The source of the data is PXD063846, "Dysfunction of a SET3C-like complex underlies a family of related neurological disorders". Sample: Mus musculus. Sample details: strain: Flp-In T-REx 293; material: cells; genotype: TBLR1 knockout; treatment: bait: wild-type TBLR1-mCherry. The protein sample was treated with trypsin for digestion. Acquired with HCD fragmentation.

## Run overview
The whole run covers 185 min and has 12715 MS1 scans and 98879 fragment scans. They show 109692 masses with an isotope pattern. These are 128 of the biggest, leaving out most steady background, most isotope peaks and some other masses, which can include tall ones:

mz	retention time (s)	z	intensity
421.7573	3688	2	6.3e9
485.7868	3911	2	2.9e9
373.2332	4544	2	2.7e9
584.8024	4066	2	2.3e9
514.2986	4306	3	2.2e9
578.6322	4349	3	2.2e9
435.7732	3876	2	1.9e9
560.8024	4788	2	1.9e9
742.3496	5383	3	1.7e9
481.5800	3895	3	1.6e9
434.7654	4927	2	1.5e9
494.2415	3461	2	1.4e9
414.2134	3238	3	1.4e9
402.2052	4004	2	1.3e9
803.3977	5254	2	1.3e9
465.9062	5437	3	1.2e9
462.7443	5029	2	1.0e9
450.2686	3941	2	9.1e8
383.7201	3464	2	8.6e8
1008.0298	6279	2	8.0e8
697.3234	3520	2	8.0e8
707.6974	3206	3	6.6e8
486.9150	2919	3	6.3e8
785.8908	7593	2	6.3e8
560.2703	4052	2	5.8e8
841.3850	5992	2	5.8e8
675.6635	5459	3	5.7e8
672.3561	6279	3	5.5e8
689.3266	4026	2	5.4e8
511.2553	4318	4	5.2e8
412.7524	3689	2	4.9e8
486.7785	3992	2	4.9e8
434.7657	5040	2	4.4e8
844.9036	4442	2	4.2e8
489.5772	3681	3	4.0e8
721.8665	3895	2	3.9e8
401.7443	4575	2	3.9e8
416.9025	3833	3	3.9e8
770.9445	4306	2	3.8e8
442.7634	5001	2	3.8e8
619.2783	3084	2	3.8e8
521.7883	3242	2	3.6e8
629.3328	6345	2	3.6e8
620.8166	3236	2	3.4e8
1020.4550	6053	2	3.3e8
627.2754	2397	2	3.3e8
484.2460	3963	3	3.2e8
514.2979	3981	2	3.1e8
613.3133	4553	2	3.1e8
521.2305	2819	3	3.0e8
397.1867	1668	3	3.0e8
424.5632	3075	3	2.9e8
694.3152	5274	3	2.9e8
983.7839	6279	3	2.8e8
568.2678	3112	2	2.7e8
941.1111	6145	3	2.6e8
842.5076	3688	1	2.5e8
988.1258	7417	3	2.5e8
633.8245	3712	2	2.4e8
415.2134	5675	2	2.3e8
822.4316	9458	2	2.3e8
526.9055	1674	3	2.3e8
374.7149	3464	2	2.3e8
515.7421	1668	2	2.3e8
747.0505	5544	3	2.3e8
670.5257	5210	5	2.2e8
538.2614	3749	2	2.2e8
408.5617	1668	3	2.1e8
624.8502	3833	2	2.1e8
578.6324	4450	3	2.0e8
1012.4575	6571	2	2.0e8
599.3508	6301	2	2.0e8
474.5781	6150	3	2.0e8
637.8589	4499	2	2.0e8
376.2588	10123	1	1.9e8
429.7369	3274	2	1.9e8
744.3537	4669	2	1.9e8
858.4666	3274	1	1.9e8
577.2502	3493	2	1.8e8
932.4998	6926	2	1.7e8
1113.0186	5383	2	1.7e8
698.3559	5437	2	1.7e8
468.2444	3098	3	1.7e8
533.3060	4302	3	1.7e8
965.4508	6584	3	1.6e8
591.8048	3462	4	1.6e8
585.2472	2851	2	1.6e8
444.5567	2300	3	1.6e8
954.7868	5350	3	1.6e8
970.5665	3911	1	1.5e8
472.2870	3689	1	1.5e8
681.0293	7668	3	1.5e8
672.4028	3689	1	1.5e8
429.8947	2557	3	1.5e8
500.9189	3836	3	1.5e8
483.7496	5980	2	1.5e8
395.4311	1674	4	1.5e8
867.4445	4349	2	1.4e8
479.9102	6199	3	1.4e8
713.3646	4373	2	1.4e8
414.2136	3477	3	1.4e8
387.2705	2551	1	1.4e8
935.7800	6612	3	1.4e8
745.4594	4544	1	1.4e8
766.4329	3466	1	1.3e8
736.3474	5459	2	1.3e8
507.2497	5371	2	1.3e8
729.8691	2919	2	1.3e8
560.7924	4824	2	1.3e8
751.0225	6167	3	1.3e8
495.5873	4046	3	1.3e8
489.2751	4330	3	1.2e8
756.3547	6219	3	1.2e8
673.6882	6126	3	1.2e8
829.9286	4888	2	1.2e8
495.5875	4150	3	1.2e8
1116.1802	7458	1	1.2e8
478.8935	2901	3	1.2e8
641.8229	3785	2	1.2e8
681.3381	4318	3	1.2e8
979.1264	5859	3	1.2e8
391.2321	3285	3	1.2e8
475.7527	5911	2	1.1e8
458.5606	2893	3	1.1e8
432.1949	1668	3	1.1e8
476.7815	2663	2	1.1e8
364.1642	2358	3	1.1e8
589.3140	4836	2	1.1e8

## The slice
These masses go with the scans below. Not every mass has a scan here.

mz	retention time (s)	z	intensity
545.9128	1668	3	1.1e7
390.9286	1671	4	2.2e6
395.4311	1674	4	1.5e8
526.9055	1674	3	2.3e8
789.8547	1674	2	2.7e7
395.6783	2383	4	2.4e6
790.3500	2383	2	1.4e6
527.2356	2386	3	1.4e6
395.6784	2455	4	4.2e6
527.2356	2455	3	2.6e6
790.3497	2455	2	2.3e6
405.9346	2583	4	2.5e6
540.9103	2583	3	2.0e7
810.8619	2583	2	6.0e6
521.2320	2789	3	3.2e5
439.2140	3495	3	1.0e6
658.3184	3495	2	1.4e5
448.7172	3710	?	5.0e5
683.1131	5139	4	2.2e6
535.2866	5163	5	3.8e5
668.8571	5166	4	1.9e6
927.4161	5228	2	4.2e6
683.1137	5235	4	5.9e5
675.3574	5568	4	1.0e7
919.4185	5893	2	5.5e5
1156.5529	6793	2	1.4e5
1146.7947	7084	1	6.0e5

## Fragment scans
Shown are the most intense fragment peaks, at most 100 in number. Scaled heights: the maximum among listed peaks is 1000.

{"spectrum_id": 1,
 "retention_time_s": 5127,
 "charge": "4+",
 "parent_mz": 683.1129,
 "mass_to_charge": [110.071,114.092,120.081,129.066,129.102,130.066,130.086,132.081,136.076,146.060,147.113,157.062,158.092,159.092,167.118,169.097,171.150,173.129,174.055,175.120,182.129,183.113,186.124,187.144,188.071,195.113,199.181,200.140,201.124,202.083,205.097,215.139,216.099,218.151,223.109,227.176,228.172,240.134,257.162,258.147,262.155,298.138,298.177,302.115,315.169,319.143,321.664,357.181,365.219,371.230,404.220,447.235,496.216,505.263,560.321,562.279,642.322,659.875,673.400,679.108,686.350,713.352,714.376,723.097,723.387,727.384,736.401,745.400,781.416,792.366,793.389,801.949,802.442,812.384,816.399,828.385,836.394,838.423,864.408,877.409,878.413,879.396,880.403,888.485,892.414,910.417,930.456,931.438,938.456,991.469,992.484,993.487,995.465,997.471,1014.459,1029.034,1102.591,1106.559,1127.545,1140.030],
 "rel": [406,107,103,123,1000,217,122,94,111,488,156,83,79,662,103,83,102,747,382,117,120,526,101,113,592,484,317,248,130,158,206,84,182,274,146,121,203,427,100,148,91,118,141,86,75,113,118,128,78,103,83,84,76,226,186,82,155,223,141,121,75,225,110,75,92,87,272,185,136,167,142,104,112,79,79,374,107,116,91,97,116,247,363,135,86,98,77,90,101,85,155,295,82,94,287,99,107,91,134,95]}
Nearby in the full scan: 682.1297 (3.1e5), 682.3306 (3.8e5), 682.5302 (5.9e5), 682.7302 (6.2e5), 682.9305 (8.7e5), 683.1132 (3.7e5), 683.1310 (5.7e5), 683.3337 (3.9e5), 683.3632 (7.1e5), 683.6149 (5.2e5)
Marked peaks: H immonium 110.07; F immonium 120.08; y1-18 129.10; y1-17 130.09; y1 147.11; W immonium 159.09; b2-17 169.10; b2 186.12; y2-18 200.14; y2-17 201.12; int SAG 216.10; y2 218.15; int SAGV 315.17; int GNF 319.14; y6(2+) 321.66; y7(2+) 357.18; y4 404.22; b4 447.24; y5 505.26; b5 560.32; y6 642.32; b6 673.40; y19(3+) 686.35; y7 713.35; b14-18(2+) 736.40; b14(2+) 745.40; b15(2+) 801.95; y8 828.39; b9 888.49; y9 1014.46; y19(2+) 1029.03; b11 1102.59; y10 1127.55
Candidate sequences:
- KGNFILSAGVDK(+57.02)TTIIWDAHTGEAK, fair, 70%

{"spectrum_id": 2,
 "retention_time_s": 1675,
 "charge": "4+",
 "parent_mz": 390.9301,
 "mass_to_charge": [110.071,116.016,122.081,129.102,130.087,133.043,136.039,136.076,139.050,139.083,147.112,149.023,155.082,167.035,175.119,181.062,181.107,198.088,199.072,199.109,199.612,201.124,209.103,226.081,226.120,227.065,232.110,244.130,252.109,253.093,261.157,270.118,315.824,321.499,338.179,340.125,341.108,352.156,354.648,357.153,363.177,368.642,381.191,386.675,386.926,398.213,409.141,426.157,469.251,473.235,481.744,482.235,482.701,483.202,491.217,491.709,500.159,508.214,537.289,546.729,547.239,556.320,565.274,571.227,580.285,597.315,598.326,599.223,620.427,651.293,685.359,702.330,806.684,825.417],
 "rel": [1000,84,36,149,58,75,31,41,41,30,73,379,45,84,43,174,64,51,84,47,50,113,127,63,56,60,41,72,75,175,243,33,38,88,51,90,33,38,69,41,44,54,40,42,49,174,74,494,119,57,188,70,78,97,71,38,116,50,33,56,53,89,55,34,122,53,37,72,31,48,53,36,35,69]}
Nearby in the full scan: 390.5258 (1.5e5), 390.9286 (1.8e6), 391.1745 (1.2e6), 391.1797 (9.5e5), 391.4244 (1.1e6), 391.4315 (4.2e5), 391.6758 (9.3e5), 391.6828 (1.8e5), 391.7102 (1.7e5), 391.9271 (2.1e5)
Marked peaks: H immonium 110.07; y1-18 129.10; y1-17 130.09; C(cam) immonium 133.04; y1 147.11; int AH-28 181.11; a2 198.09; y3(2+) 199.61; int AH 209.10; b2 226.08; y2-17 244.13; int HN 252.11; int HD 253.09; y2 261.16; y8(3+) 321.50; b3 340.13; b6(2+) 368.64; y3-17 381.19; precursor-17(4+) 386.68; precursor-17(4+)+i 386.93; y3 398.21; b7(2+) 426.16; y4 469.25; y8-17(2+) 473.24; y8(2+) 481.74; b8(2+) 482.70; b4 500.16; b9(2+) 546.73; a5 571.23; y5-17 580.29; y5 597.32; b5 599.22; y7 825.42
Candidate sequences:
- QD(-18.01)NC(+57.02)VHDLQAHNK, speculative, 35%
- QDNC(+57.02)VHD(-18.01)LQAHNK, speculative, 10%
Localization is not certain.

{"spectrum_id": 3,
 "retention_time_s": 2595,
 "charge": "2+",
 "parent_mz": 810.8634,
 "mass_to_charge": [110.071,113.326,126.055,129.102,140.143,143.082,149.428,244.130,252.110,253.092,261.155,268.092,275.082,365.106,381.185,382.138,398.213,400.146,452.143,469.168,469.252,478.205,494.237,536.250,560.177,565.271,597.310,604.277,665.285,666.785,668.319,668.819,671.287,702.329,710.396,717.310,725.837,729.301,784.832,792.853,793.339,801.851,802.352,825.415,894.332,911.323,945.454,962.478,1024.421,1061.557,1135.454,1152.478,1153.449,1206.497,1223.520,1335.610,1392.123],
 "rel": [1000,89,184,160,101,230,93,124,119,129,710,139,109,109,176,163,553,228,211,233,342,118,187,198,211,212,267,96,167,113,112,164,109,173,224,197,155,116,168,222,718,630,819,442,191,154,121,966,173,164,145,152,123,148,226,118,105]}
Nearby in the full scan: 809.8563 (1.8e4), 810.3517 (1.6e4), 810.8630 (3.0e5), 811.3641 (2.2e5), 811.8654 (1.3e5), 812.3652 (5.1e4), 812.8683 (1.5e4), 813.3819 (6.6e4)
Marked peaks: H immonium 110.07; y1-18 129.10; a1 143.08; y2-17 244.13; int HN 252.11; int HD 253.09; y2 261.16; b2-18 268.09; int NC(+57.02) 275.08; y3-17 381.19; b3-18 382.14; y3 398.21; b3 400.15; y4 469.25; int HDLQ 494.24; b4 560.18; y5 597.31; y11(2+) 668.32; y11(2+)+i 668.82; y6 710.40; y12-17(2+) 717.31; y12(2+) 725.84; b12-17(2+) 729.30; precursor-18(2+) 801.85; precursor-17(2+) 802.35; y7 825.42; b7 911.32; y8-17 945.45; y8 962.48; b8 1024.42; y9 1061.56; b9-17 1135.45; b9 1152.48; b10-17 1206.50; b10 1223.52; y11 1335.61
Candidate sequences:
- (+42.01)-QDNC(+57.02)VHDLQAHNK, good, 90%

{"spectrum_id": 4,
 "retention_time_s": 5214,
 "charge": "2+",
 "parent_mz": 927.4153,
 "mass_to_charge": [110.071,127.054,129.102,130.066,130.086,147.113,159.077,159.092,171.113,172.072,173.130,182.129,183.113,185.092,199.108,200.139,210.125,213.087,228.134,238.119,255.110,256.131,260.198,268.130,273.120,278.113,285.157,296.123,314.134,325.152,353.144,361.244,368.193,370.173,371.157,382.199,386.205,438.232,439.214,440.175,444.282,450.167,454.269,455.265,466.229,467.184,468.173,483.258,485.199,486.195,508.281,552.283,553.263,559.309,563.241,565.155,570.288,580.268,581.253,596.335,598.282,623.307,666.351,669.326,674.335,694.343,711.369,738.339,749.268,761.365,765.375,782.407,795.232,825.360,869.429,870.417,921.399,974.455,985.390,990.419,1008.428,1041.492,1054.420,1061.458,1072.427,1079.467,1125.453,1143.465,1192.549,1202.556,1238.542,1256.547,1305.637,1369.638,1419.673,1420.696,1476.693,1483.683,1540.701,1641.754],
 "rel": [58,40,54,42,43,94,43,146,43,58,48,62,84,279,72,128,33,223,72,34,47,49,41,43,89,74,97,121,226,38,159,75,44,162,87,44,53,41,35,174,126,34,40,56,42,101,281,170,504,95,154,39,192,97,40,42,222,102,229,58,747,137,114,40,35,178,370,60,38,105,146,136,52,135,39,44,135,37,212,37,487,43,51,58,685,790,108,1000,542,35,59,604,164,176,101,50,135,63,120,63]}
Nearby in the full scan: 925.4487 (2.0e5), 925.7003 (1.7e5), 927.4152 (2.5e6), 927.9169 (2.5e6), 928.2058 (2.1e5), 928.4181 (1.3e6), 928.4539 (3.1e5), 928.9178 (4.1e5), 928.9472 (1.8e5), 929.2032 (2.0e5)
Marked peaks: y1-18 129.10; y1-17 130.09; y1 147.11; int TG 159.08; int PT-28 171.11; int GN 172.07; a2 185.09; int PT 199.11; int NL-28 200.14; b2 213.09; int NL 228.13; int PTG-18 238.12; int TGN-18 255.11; int PTG 256.13; y2 260.20; int TGN 273.12; int GNL 285.16; b3-18 296.12; b3 314.13; b4-18 353.14; y3 361.24; int PTGN 370.17; b4 371.16; int TGNL 386.21; y4-64 444.28; b5-18 467.18; b5-17 468.17; int PTGNL 483.26; b5 485.20; y4 508.28; y5-64 559.31; y10-18(2+) 563.24; a6 570.29; b6-18 580.27; b6-17 581.25; b6 598.28; y5 623.31; y6-64 674.34; b7-17 694.34; b7 711.37; y6 738.34; y7-64 761.37; b8-17 765.38; b8 782.41; y7 825.36; b9 869.43; y8-64 921.40; y8 985.39; y9-64 1008.43; y9-18 1054.42; y9 1072.43; y10-64 1079.47; y10-18 1125.45; y10 1143.47; y11-64 1192.55; y11-18 1238.54; y11 1256.55; y12-64 1305.64; y12 1369.64; y13-64 1419.67; y14-64 1476.69; y13 1483.68; y14 1540.70; y15 1641.75
Candidate sequences:
- DPTGNLLASC(+57.02)SDDM(+15.99)TLK, firm, 99%

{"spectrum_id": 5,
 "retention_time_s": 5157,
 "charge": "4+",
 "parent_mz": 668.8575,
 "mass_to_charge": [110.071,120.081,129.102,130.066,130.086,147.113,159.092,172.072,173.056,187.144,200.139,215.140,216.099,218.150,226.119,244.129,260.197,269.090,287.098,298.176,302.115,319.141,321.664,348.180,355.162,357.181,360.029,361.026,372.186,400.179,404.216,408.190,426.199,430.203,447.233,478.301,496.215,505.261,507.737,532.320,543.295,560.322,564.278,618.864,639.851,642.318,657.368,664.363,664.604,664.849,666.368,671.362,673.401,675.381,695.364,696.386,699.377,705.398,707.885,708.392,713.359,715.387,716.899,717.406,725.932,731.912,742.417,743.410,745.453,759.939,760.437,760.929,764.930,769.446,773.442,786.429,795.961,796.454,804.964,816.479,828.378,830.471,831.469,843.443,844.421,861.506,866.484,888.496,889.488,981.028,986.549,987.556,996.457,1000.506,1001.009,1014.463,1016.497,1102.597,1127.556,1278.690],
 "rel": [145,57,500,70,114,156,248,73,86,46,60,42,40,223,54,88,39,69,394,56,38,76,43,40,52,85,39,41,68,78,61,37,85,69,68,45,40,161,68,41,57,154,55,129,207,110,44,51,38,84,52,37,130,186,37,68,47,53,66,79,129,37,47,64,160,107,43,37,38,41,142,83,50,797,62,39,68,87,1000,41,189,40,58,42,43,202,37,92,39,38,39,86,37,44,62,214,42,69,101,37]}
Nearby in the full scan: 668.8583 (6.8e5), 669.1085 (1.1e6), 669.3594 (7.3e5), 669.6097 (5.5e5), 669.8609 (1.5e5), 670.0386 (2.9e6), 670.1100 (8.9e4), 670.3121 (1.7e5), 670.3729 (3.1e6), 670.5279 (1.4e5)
Marked peaks: H immonium 110.07; F immonium 120.08; y1-18 129.10; y1-17 130.09; y1 147.11; W immonium 159.09; y2-18 200.14; int SAG 216.10; y2 218.15; y5-18(2+) 244.13; int GNF 319.14; y6(2+) 321.66; y7-18(2+) 348.18; y7(2+) 357.18; y4 404.22; b4-17 430.20; b4 447.23; y5 505.26; y9(2+) 507.74; a5 532.32; b5-17 543.30; b5 560.32; y10(2+) 564.28; y6 642.32; b13-18(2+) 657.37; precursor-18(4+) 664.36; precursor-17(4+) 664.60; precursor-17(4+)+i 664.85; b13(2+) 666.37; b6 673.40; b14-18(2+) 707.89; b14-17(2+) 708.39; y7 713.36; b14(2+) 716.90; b14(2+)+i 717.41; b7-18 742.42; b7-17 743.41; b7 760.44; b15-17(2+) 764.93; b15(2+) 773.44; y8 828.38; b8 831.47; y15(2+) 843.44; b9 888.50; b10 987.56; y9-18 996.46; y19(2+) 1000.51; y19(2+)+i 1001.01; y9 1014.46; b11 1102.60; y10 1127.56
Candidate sequences:
- KGNFILSAGVDKTTIIWDAHTGEAK, firm, 99%

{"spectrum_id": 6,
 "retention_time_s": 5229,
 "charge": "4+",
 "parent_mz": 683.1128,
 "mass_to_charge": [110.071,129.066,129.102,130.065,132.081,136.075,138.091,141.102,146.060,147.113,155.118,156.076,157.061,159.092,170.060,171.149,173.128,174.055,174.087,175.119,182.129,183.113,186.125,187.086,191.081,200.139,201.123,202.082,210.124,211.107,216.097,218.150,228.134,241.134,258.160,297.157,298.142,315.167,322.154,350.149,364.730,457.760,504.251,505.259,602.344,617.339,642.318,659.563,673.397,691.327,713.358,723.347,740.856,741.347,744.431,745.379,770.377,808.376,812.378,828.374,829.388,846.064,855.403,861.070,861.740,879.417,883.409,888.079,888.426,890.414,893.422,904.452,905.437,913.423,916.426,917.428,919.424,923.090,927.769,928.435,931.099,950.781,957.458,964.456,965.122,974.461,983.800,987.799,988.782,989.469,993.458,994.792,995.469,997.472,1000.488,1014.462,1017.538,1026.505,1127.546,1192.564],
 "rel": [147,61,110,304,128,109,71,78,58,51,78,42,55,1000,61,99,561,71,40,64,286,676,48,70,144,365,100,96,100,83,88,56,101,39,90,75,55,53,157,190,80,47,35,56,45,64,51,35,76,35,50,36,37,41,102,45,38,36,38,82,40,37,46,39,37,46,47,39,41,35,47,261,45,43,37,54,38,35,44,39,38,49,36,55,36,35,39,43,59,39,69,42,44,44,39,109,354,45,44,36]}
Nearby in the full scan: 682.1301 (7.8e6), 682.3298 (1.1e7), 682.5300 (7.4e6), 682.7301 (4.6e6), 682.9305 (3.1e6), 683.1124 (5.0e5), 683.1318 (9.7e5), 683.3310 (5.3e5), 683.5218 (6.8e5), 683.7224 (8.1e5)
Marked peaks: H immonium 110.07; y1-18 129.10; y1 147.11; W immonium 159.09; b1 186.13; y2-18 200.14; y2-17 201.12; int SAG 216.10; y2 218.15; int AGV 228.13; int SAGV 315.17; b4 504.25; y5 505.26; b5 617.34; y6 642.32; y7 713.36; y8 828.37; y9 1014.46; y10 1127.55
Candidate sequences:
- (+57.02)-KGNFILSAGVDKTTIIWDAHTGEAK, speculative, 25%
- K(+57.02)GNFILSAGVDKTTIIWDAHTGEAK, speculative, 10%
Localization is not certain.

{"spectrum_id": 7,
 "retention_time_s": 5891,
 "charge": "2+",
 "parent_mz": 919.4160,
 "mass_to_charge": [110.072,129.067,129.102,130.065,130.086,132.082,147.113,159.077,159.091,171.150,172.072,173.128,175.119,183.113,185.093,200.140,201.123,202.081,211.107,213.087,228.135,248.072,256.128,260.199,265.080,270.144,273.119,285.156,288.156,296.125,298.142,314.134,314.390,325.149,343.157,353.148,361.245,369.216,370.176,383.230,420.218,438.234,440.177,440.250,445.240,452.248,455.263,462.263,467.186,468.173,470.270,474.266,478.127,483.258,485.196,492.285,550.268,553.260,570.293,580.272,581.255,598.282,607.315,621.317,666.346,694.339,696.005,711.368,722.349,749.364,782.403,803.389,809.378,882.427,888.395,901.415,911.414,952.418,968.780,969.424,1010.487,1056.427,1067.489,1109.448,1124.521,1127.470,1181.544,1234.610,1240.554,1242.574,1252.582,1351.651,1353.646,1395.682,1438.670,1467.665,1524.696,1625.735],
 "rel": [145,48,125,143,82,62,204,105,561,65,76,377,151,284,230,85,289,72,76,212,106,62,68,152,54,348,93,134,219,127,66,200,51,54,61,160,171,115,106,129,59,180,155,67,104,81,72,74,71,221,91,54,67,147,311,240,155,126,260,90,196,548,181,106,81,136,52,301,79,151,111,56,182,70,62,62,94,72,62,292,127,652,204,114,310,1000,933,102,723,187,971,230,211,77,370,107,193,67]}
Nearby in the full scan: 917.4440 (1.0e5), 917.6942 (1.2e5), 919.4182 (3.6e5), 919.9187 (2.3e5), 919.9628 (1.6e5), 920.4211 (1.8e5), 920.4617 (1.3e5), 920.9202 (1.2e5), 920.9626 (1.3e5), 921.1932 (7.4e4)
Against scan 4, this peptide measures about 16.00 Da lighter. Shared peaks include scan 4's b3, b5, b6, b7, b8, y1, y2 and y3. Shifted by that mass: that scan's y4 to 492.29, y5 to 607.32, y6 to 722.35, y7 to 809.38, y9 to 1056.43.
Marked peaks: y1-18 129.10; y1-17 130.09; y1 147.11; int TG 159.08; int GN 172.07; a2 185.09; int NL-28 200.14; b2 213.09; int NL 228.14; int SC(+57.02) 248.07; int PTG 256.13; y2 260.20; int TGN 273.12; int GNL 285.16; b3-18 296.13; b3 314.13; b4-18 353.15; y3 361.25; b5-18 467.19; b5-17 468.17; y4-18 474.27; int C(+57.02)SDD 478.13; int PTGNL 483.26; b5 485.20; y4 492.29; b6-18 580.27; b6-17 581.26; b6 598.28; y5 607.32; b7-17 694.34; b7 711.37; y6 722.35; b8 782.40; y7 809.38; y9 1056.43; y10-18 1109.45; y10 1127.47; y11 1240.55; y12 1353.65; y13 1467.67; y14 1524.70; y15 1625.74
Candidate sequences:
- DPTGNLLASC(+57.02)SDDMTLK, firm, 99%

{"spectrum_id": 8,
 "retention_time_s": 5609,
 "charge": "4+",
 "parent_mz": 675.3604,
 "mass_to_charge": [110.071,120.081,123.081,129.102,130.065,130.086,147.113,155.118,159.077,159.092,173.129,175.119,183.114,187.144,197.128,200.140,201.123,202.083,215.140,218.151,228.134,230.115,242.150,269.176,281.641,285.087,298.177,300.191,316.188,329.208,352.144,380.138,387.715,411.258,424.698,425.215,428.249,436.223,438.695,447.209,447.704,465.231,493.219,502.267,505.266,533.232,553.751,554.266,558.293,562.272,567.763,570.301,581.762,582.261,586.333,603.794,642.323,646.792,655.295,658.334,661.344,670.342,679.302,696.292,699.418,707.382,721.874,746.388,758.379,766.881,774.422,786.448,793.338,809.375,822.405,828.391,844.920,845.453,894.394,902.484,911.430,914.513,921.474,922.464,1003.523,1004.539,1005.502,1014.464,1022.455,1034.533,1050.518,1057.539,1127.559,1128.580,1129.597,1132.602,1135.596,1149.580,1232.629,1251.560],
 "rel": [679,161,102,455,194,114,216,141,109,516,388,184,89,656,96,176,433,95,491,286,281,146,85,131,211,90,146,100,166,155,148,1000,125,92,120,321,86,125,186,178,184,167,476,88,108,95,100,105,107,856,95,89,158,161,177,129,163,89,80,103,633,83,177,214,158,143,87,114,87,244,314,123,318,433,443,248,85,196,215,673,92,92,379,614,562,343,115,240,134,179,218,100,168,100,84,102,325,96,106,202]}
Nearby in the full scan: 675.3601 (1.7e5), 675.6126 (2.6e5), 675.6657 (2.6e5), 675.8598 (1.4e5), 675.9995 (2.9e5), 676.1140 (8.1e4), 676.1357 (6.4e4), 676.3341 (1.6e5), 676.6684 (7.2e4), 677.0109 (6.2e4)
Compared with scan 5, this peptide measures about 26.01 Da heavier. Recurring here: that scan's y1, y2, y5, y6, y8, y9 and y10. Moved by the same mass: scan 5's b5 to 586.33, b6 to 699.42, b7 to 786.45, b9 to 914.51.
Marked peaks: H immonium 110.07; F immonium 120.08; y1-18 129.10; y1-17 130.09; y1 147.11; b1 155.12; W immonium 159.09; y2-18 200.14; y2-17 201.12; y2 218.15; int AGV 228.13; int TTI-18 298.18; int TTI 316.19; y5 505.27; b5 586.33; y6 642.32; b6 699.42; y13(2+) 721.87; b7 786.45; y8 828.39; b9 914.51; y17(2+) 921.47; y9 1014.46; y10 1127.56; b23-17(2+) 1232.63
Candidate sequences:
- (+26.02)-KGNFILSAGVDKTTIIWDAHTGEAK, fair, 80%

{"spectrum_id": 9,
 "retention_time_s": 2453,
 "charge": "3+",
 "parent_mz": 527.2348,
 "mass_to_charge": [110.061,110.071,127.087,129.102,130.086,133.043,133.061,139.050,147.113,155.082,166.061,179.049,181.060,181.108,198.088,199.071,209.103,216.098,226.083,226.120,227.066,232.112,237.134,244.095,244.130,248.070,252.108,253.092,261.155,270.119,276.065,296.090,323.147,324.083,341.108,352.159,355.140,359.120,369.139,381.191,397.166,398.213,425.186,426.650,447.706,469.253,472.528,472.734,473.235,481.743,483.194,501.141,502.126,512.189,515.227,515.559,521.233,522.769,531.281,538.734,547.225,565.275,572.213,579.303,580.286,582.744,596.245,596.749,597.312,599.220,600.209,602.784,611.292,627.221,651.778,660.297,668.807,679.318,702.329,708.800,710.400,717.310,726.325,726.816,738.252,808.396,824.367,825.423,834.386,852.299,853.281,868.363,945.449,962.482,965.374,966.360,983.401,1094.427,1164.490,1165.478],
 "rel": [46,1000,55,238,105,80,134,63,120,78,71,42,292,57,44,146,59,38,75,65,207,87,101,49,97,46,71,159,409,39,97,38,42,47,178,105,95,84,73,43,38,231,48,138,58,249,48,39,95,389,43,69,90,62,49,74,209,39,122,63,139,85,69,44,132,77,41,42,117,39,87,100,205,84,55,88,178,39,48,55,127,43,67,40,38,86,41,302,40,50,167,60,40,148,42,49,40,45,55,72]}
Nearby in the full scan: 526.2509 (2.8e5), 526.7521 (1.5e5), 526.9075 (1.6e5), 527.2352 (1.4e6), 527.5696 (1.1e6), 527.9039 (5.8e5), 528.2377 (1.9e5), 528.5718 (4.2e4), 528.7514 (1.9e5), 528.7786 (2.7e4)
Relative to scan 3, the neutral mass is about 41.03 Da lighter. Recurring here: scan 3's y2, y3, y4, y5, y6, y7 and y8. Shifted by that mass: that scan's b3 to 359.12, b8 to 983.40.
Marked peaks: H immonium 110.07; y1-18 129.10; y1-17 130.09; C(cam) immonium 133.04; y1 147.11; int AH-28 181.11; int AH 209.10; a2 216.10; b2-18 226.08; b2-17 227.07; int VH 237.13; b2 244.10; y2-17 244.13; int N(+0.98)C(+57.02)-28 248.07; int HN 252.11; int HD 253.09; y2 261.16; int N(+0.98)C(+57.02) 276.07; int AHN 323.15; b3-18 341.11; b3 359.12; b6-18(2+) 369.14; y3-17 381.19; int C(+57.02)VH 397.17; y3 398.21; b7-18(2+) 426.65; y4 469.25; y8-18(2+) 472.73; y8-17(2+) 473.24; y8(2+) 481.74; b8-18(2+) 483.19; b4-18 501.14; b4-17 502.13; precursor-18(3+) 521.23; y9-17(2+) 522.77; y9(2+) 531.28; b9-18(2+) 547.23; y5-17 580.29; b10-18(2+) 582.74; y5 597.31; b5-18 600.21; y10-17(2+) 602.78; y10(2+) 611.29; y11-17(2+) 660.30; y11(2+) 668.81; y6 710.40; b12(2+) 717.31; y12(2+) 726.33; b6-17 738.25; y7-17 808.40; y7 825.42; b7-18 852.30; b7-17 853.28; y8-17 945.45; y8 962.48; b8-18 965.37; b8-17 966.36; b8 983.40; b9-17 1094.43; b10-18 1164.49; b10-17 1165.48
Candidate sequences:
- QDN(+0.98)C(+57.02)VHDLQAHNK, firm, 99%

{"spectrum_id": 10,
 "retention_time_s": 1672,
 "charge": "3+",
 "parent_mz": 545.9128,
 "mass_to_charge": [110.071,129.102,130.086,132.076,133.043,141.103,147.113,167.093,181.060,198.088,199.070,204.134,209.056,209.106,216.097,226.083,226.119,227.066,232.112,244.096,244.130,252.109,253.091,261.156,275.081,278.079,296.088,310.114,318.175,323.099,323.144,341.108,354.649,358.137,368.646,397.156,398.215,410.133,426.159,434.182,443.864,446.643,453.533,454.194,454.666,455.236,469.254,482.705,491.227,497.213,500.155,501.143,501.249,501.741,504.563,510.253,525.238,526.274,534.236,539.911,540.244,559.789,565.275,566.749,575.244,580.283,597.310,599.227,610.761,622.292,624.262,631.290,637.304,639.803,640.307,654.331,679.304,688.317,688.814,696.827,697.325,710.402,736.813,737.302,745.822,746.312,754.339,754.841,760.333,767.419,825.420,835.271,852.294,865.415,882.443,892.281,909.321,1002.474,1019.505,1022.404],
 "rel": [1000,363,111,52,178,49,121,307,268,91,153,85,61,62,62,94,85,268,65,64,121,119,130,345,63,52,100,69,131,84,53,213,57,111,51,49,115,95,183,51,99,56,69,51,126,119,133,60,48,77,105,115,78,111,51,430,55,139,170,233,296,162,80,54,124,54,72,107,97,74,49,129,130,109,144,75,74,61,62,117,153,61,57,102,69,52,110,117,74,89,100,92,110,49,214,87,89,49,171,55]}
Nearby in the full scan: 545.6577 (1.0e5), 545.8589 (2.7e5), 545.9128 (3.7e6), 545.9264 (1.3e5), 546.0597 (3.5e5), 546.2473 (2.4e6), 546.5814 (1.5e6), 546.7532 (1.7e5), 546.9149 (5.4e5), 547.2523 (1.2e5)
Relative to scan 9, this peptide measures about 56.03 Da heavier. Shared peaks include that scan's b2, y1 and y2. Moved by the same mass, divided by the ion's charge: that scan's y11(2+) to 696.83, y12(2+) to 754.34.
Marked peaks: H immonium 110.07; y1-18 129.10; y1-17 130.09; C(cam) immonium 133.04; y1 147.11; a2 216.10; b2-18 226.08; b2-17 227.07; b2 244.10; y2-17 244.13; int HD 253.09; y2 261.16; int NC(+57.02) 275.08; b3-17 341.11; b3 358.14; b6-18(2+) 368.65; b7-18(2+) 426.16; y3 455.24; b8-18(2+) 482.71; b4-18 500.16; b4-17 501.14; y8-18(2+) 501.25; y8-17(2+) 501.74; y8(2+) 510.25; y4 526.27; precursor-18(3+) 539.91; precursor-17(3+) 540.24; y9(2+) 559.79; b5-18 599.23; y10-17(2+) 631.29; y5-17 637.30; y10(2+) 639.80; y10(2+)+i 640.31; y5 654.33; y11-17(2+) 688.32; y11-17(2+)+i 688.81; y11(2+) 696.83; y11(2+)+i 697.33; y12-17(2+) 745.82; y12(2+) 754.34; y12(2+)+i 754.84; y6 767.42; b7-17 852.29; y7-17 865.42; y7 882.44; y8-17 1002.47; y8 1019.51
Candidate sequences:
- QDNC(+57.02)VHDLQAH(+57.02)NK, tentative, 55%
- QDNC(+57.02)VHD(+57.02)LQAHNK, speculative, 10%
- QDNC(+57.02)VH(+57.02)DLQAHNK, speculative, 5%
Localization is not certain.

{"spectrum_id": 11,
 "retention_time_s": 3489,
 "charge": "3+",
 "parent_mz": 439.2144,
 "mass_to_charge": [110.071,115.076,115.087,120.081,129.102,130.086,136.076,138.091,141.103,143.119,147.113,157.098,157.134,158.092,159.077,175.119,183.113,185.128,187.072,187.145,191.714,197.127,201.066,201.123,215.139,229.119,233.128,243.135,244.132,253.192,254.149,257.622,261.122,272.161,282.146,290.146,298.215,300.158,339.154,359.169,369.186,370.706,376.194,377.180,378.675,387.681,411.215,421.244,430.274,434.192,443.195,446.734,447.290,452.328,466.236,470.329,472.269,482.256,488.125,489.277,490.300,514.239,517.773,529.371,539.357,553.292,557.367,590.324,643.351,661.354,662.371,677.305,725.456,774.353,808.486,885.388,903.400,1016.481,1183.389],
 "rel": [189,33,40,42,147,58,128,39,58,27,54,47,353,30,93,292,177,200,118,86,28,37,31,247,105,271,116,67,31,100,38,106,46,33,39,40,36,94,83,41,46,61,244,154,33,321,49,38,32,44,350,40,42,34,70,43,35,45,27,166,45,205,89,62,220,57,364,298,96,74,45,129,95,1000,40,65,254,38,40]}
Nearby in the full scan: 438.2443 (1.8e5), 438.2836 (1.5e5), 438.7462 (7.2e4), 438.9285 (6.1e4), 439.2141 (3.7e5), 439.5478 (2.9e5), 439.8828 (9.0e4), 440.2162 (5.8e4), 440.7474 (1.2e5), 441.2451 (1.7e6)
Marked peaks: H immonium 110.07; Y immonium 136.08; int AI-28 157.13; y1-17 158.09; int DA-28 159.08; y1 175.12; int AI 185.13; int DA 187.07; a2 201.12; int IE-28 215.14; b2 229.12; int PY-28 233.13; int IE 243.14; y4(2+) 257.62; int PY 261.12; a3 272.16; b3-18 282.15; y2 290.15; b3 300.16; y5(2+) 339.15; y3-18 359.17; y3 377.18; y6-18(2+) 378.68; y6(2+) 387.68; y7-18(2+) 443.20; y4 514.24; y5 677.31; y6 774.35; y7-18 885.39; y7 903.40; y8 1016.48
Candidate sequences:
- LDAIEPYHSDR, firm, 99%

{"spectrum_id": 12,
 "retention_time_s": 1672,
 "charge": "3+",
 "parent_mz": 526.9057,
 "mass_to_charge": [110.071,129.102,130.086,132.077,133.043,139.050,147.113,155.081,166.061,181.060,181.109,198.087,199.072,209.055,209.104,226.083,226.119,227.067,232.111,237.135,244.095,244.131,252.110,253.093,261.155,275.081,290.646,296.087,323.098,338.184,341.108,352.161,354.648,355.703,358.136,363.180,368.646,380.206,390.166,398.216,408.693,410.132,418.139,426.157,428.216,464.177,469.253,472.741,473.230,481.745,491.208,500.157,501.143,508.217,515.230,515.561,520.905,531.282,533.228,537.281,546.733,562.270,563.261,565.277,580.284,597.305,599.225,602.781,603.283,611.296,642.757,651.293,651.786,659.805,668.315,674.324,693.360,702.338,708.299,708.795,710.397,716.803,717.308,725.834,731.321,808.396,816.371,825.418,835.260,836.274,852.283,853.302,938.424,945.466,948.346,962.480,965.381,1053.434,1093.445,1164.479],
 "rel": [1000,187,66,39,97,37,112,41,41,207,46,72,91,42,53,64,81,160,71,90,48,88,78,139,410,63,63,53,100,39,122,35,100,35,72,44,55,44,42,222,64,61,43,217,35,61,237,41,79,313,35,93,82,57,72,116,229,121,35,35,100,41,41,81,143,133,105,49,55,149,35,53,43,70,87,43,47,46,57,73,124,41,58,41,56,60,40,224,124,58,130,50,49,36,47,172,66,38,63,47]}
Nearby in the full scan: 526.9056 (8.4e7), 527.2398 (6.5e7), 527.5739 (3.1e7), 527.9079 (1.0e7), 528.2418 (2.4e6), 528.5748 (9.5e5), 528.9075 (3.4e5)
Against scan 9, the neutral mass is about 0.99 Da lighter. Recurring here: that scan's y4, y5, y6, y7, y8, y8(2+), y9(2+) and y10(2+). Moved by the same mass, divided by the ion's charge: that scan's b3 to 358.14, b12(2+) to 716.80, y11(2+) to 668.32, y12(2+) to 725.83.
Marked peaks: H immonium 110.07; y1-18 129.10; y1-17 130.09; C(cam) immonium 133.04; y1 147.11; int AH-28 181.11; int AH 209.10; b2-18 226.08; b2-17 227.07; int VH 237.14; b2 244.10; y2-17 244.13; int HN 252.11; int HD 253.09; y2 261.16; int NC(+57.02) 275.08; y5-17(2+) 290.65; b3-17 341.11; int VHD 352.16; y6(2+) 355.70; b3 358.14; b6-18(2+) 368.65; y3-18 380.21; y3 398.22; b7-18(2+) 426.16; int DLQA 428.22; y4 469.25; y8-18(2+) 472.74; y8-17(2+) 473.23; y8(2+) 481.75; b4-18 500.16; b4-17 501.14; precursor-18(3+) 520.91; y9(2+) 531.28; b9-18(2+) 546.73; y5-17 580.28; y5 597.31; b5-18 599.23; y10-17(2+) 602.78; y10-17(2+)+i 603.28; y10(2+) 611.30; y11-17(2+) 659.81; y11(2+) 668.32; y6-17 693.36; b12-17(2+) 708.30; b12-17(2+)+i 708.80; y6 710.40; b12(2+) 716.80; y12-17(2+) 717.31; y12(2+) 725.83; y7-17 808.40; y7 825.42; b7-17 852.28; y8-17 945.47; y8 962.48; b8-17 965.38; b9-17 1093.45; b10-17 1164.48
Candidate sequences:
- QDNC(+57.02)VHDLQAHNK, firm, 99%

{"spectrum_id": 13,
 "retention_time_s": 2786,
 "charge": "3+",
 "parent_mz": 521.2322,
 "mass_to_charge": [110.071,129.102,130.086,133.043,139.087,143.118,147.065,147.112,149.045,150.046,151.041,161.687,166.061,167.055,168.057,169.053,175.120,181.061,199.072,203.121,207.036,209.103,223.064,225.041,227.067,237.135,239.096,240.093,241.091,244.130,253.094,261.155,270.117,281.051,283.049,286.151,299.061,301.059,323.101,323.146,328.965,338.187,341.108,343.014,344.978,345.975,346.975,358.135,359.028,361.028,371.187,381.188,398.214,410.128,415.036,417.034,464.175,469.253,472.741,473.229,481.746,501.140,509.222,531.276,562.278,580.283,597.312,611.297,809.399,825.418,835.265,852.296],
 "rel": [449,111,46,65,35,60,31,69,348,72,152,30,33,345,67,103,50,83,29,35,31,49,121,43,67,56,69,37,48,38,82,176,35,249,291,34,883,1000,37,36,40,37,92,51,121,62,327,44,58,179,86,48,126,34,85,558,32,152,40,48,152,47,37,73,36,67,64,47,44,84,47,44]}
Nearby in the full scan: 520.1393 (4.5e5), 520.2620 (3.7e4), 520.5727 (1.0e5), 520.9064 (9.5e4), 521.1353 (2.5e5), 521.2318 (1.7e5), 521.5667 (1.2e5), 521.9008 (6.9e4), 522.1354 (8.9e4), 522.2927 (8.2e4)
Compared with scan 12, this peptide measures about 17.02 Da lighter. The peaks in common include scan 12's y2, y3, y4, y5, y7, y8(2+), y9(2+) and y10(2+). Moved by the same mass: that scan's b3 to 341.11.
Marked peaks: H immonium 110.07; y1-18 129.10; y1-17 130.09; C(cam) immonium 133.04; y1 147.11; a2 199.07; b2 227.07; y2-17 244.13; y2 261.16; b3-18 323.10; int AHN 323.15; b3 341.11; y3-17 381.19; y3 398.21; y4 469.25; y8-18(2+) 472.74; y8-17(2+) 473.23; y8(2+) 481.75; b4 501.14; y9(2+) 531.28; y5-17 580.28; y5 597.31; y10(2+) 611.30; y7 825.42; b7-17 835.27; b7 852.30
Candidate sequences:
- (-17.03)-QDNC(+57.02)VHDLQAHNK, firm, 99%

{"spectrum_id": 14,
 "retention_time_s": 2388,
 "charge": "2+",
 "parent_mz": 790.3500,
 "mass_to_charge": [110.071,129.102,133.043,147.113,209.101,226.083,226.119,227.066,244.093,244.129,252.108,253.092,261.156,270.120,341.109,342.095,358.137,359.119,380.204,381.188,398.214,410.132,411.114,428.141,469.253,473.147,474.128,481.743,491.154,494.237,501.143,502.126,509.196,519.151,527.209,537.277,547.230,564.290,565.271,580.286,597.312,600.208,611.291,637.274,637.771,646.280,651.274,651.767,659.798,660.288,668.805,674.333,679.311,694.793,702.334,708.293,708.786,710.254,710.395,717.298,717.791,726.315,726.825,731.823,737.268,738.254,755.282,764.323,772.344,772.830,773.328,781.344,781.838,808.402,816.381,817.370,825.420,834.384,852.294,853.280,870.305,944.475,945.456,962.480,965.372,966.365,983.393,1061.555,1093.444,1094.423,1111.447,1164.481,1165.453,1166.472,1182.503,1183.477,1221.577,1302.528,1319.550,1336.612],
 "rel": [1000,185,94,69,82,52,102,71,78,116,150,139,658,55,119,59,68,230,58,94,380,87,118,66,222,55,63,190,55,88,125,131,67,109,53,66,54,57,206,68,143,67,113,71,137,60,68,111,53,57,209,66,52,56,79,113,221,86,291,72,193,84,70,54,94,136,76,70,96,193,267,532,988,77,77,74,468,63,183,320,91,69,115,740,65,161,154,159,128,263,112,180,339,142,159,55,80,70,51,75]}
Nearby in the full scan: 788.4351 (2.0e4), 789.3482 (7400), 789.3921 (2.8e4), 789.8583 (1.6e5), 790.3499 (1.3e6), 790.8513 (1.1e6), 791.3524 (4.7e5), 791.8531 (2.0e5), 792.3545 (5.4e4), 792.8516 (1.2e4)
Same neutral mass as scan 9, at another charge. The peaks in common include scan 9's y5, y6, y7, y8, y8(2+), y10(2+), y11(2+) and y12(2+).
Marked peaks: H immonium 110.07; y1-18 129.10; C(cam) immonium 133.04; y1 147.11; int AH 209.10; b2-18 226.08; b2-17 227.07; b2 244.09; y2-17 244.13; int HN 252.11; int HD 253.09; y2 261.16; b3-18 341.11; b3-17 342.10; b3 359.12; y3-18 380.20; y3-17 381.19; y3 398.21; y4 469.25; y8(2+) 481.74; a4 491.15; int HDLQ 494.24; b4-18 501.14; b4-17 502.13; b4 519.15; b9-18(2+) 547.23; y5-17 580.29; y5 597.31; b5-18 600.21; y10(2+) 611.29; b11-18(2+) 651.27; b11-17(2+) 651.77; y11-18(2+) 659.80; y11(2+) 668.81; b12-18(2+) 708.29; b12-17(2+) 708.79; y6 710.40; b12(2+) 717.30; y12(2+) 726.32; b6-18 737.27; b6-17 738.25; b6 755.28; precursor-18(2+) 781.34; precursor-17(2+) 781.84; y7-17 808.40; y7 825.42; b7-18 852.29; b7-17 853.28; b7 870.31; y8-18 944.48; y8-17 945.46; y8 962.48; b8-18 965.37; b8-17 966.37; b8 983.39; y9 1061.56; b9-18 1093.44; b9-17 1094.42; b9 1111.45; b10-18 1164.48; b10-17 1165.45; y10 1221.58; b11-17 1302.53; b11 1319.55; y11 1336.61
Candidate sequences:
- QDN(+0.98)C(+57.02)VHDLQAHNK, firm, 99%

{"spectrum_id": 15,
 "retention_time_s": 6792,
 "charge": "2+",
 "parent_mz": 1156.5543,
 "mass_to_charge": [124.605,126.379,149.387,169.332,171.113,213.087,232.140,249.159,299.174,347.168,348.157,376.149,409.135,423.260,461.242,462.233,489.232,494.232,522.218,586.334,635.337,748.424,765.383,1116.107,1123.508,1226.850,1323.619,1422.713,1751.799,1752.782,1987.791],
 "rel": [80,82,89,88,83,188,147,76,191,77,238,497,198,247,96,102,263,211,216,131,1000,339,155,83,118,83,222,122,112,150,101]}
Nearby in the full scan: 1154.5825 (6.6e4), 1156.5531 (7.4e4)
Marked peaks: b2 171.11; y2 232.14; b3 299.17; y3 347.17; b4 462.23; y4 494.23; y7 765.38; y10 1123.51; y12 1323.62; y13 1422.71; y16 1751.80
Candidate sequences:
- GLQYVEAEVSINEDGTLFDGR, firm, 99%

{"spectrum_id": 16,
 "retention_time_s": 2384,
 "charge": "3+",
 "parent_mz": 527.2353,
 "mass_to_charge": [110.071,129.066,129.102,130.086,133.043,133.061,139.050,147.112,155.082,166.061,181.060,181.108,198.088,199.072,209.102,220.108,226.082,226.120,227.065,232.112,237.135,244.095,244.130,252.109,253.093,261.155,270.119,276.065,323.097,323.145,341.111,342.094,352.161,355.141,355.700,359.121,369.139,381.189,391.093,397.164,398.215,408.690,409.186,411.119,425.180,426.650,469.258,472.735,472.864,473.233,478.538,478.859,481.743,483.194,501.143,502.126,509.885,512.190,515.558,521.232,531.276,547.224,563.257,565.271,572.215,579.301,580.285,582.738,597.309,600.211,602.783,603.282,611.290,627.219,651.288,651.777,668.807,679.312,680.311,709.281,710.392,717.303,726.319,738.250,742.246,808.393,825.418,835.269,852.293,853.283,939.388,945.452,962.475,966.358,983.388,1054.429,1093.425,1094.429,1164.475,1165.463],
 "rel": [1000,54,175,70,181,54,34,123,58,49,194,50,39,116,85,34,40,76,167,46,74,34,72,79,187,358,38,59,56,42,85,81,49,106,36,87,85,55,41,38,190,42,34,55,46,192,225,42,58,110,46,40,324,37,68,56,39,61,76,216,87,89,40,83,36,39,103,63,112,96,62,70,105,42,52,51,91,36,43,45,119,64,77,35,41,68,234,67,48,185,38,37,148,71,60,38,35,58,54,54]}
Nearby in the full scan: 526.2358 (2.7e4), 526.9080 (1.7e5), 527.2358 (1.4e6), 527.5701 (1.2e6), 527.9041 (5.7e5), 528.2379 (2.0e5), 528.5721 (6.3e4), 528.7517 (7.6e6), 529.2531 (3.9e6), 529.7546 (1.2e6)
Same neutral mass as scan 14, at another charge and at about the same time. Recurring here: that scan's y5, y6, y7, y8, y8(2+), y10(2+), y11(2+) and y12(2+).
Marked peaks: H immonium 110.07; y1-18 129.10; y1-17 130.09; C(cam) immonium 133.04; y1 147.11; int AH-28 181.11; int AH 209.10; b2-18 226.08; b2-17 227.07; int VH 237.14; b2 244.10; y2-17 244.13; int HN 252.11; int HD 253.09; y2 261.16; int N(+0.98)C(+57.02) 276.07; int AHN 323.15; b3-18 341.11; b3-17 342.09; int VHD 352.16; y6(2+) 355.70; b3 359.12; b6-18(2+) 369.14; y3-17 381.19; int DN(+0.98)C(+57.02) 391.09; int C(+57.02)VH 397.16; y3 398.22; b7-18(2+) 426.65; y4 469.26; y8-18(2+) 472.74; y8-17(2+) 473.23; y8(2+) 481.74; b8-18(2+) 483.19; b4-18 501.14; b4-17 502.13; int N(+0.98)C(+57.02)VH 512.19; precursor-18(3+) 521.23; y9(2+) 531.28; b9-18(2+) 547.22; y5-17 580.29; b10-18(2+) 582.74; y5 597.31; b5-18 600.21; y10-17(2+) 602.78; y10-17(2+)+i 603.28; y10(2+) 611.29; y11(2+) 668.81; y6 710.39; b12(2+) 717.30; y12(2+) 726.32; b6-17 738.25; y7-17 808.39; y7 825.42; b7-18 852.29; b7-17 853.28; y8-17 945.45; y8 962.48; b8-17 966.36; b8 983.39; b9-18 1093.43; b9-17 1094.43; b10-18 1164.48; b10-17 1165.46
Candidate sequences:
- QDN(+0.98)C(+57.02)VHDLQAHNK, firm, 99%

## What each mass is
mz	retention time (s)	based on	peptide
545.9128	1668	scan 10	QDNC(+57.02)VHDLQAH(+57.02)NK (uncertain)
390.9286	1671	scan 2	QD(-18.01)NC(+57.02)VHDLQAHNK (only a guess)
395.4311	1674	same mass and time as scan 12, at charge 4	QDNC(+57.02)VHDLQAHNK
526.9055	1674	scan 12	QDNC(+57.02)VHDLQAHNK
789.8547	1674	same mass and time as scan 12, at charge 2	QDNC(+57.02)VHDLQAHNK
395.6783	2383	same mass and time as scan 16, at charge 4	QDN(+0.98)C(+57.02)VHDLQAHNK
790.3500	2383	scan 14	QDN(+0.98)C(+57.02)VHDLQAHNK
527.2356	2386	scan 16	QDN(+0.98)C(+57.02)VHDLQAHNK
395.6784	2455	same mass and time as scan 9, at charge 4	QDN(+0.98)C(+57.02)VHDLQAHNK
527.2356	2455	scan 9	QDN(+0.98)C(+57.02)VHDLQAHNK
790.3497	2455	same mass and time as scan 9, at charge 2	QDN(+0.98)C(+57.02)VHDLQAHNK
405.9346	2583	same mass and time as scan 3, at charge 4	(+42.01)-QDNC(+57.02)VHDLQAHNK
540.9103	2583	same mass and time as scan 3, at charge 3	(+42.01)-QDNC(+57.02)VHDLQAHNK
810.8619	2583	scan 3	(+42.01)-QDNC(+57.02)VHDLQAHNK
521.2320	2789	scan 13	(-17.03)-QDNC(+57.02)VHDLQAHNK
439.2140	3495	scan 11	LDAIEPYHSDR
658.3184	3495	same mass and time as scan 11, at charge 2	LDAIEPYHSDR
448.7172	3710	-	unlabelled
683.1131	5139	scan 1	KGNFILSAGVDK(+57.02)TTIIWDAHTGEAK (uncertain)
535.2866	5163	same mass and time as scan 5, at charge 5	KGNFILSAGVDKTTIIWDAHTGEAK
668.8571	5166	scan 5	KGNFILSAGVDKTTIIWDAHTGEAK
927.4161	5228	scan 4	DPTGNLLASC(+57.02)SDDM(+15.99)TLK
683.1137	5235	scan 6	(+57.02)-KGNFILSAGVDKTTIIWDAHTGEAK (only a guess)
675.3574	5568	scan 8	(+26.02)-KGNFILSAGVDKTTIIWDAHTGEAK (uncertain)
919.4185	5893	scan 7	DPTGNLLASC(+57.02)SDDMTLK
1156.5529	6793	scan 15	GLQYVEAEVSINEDGTLFDGR
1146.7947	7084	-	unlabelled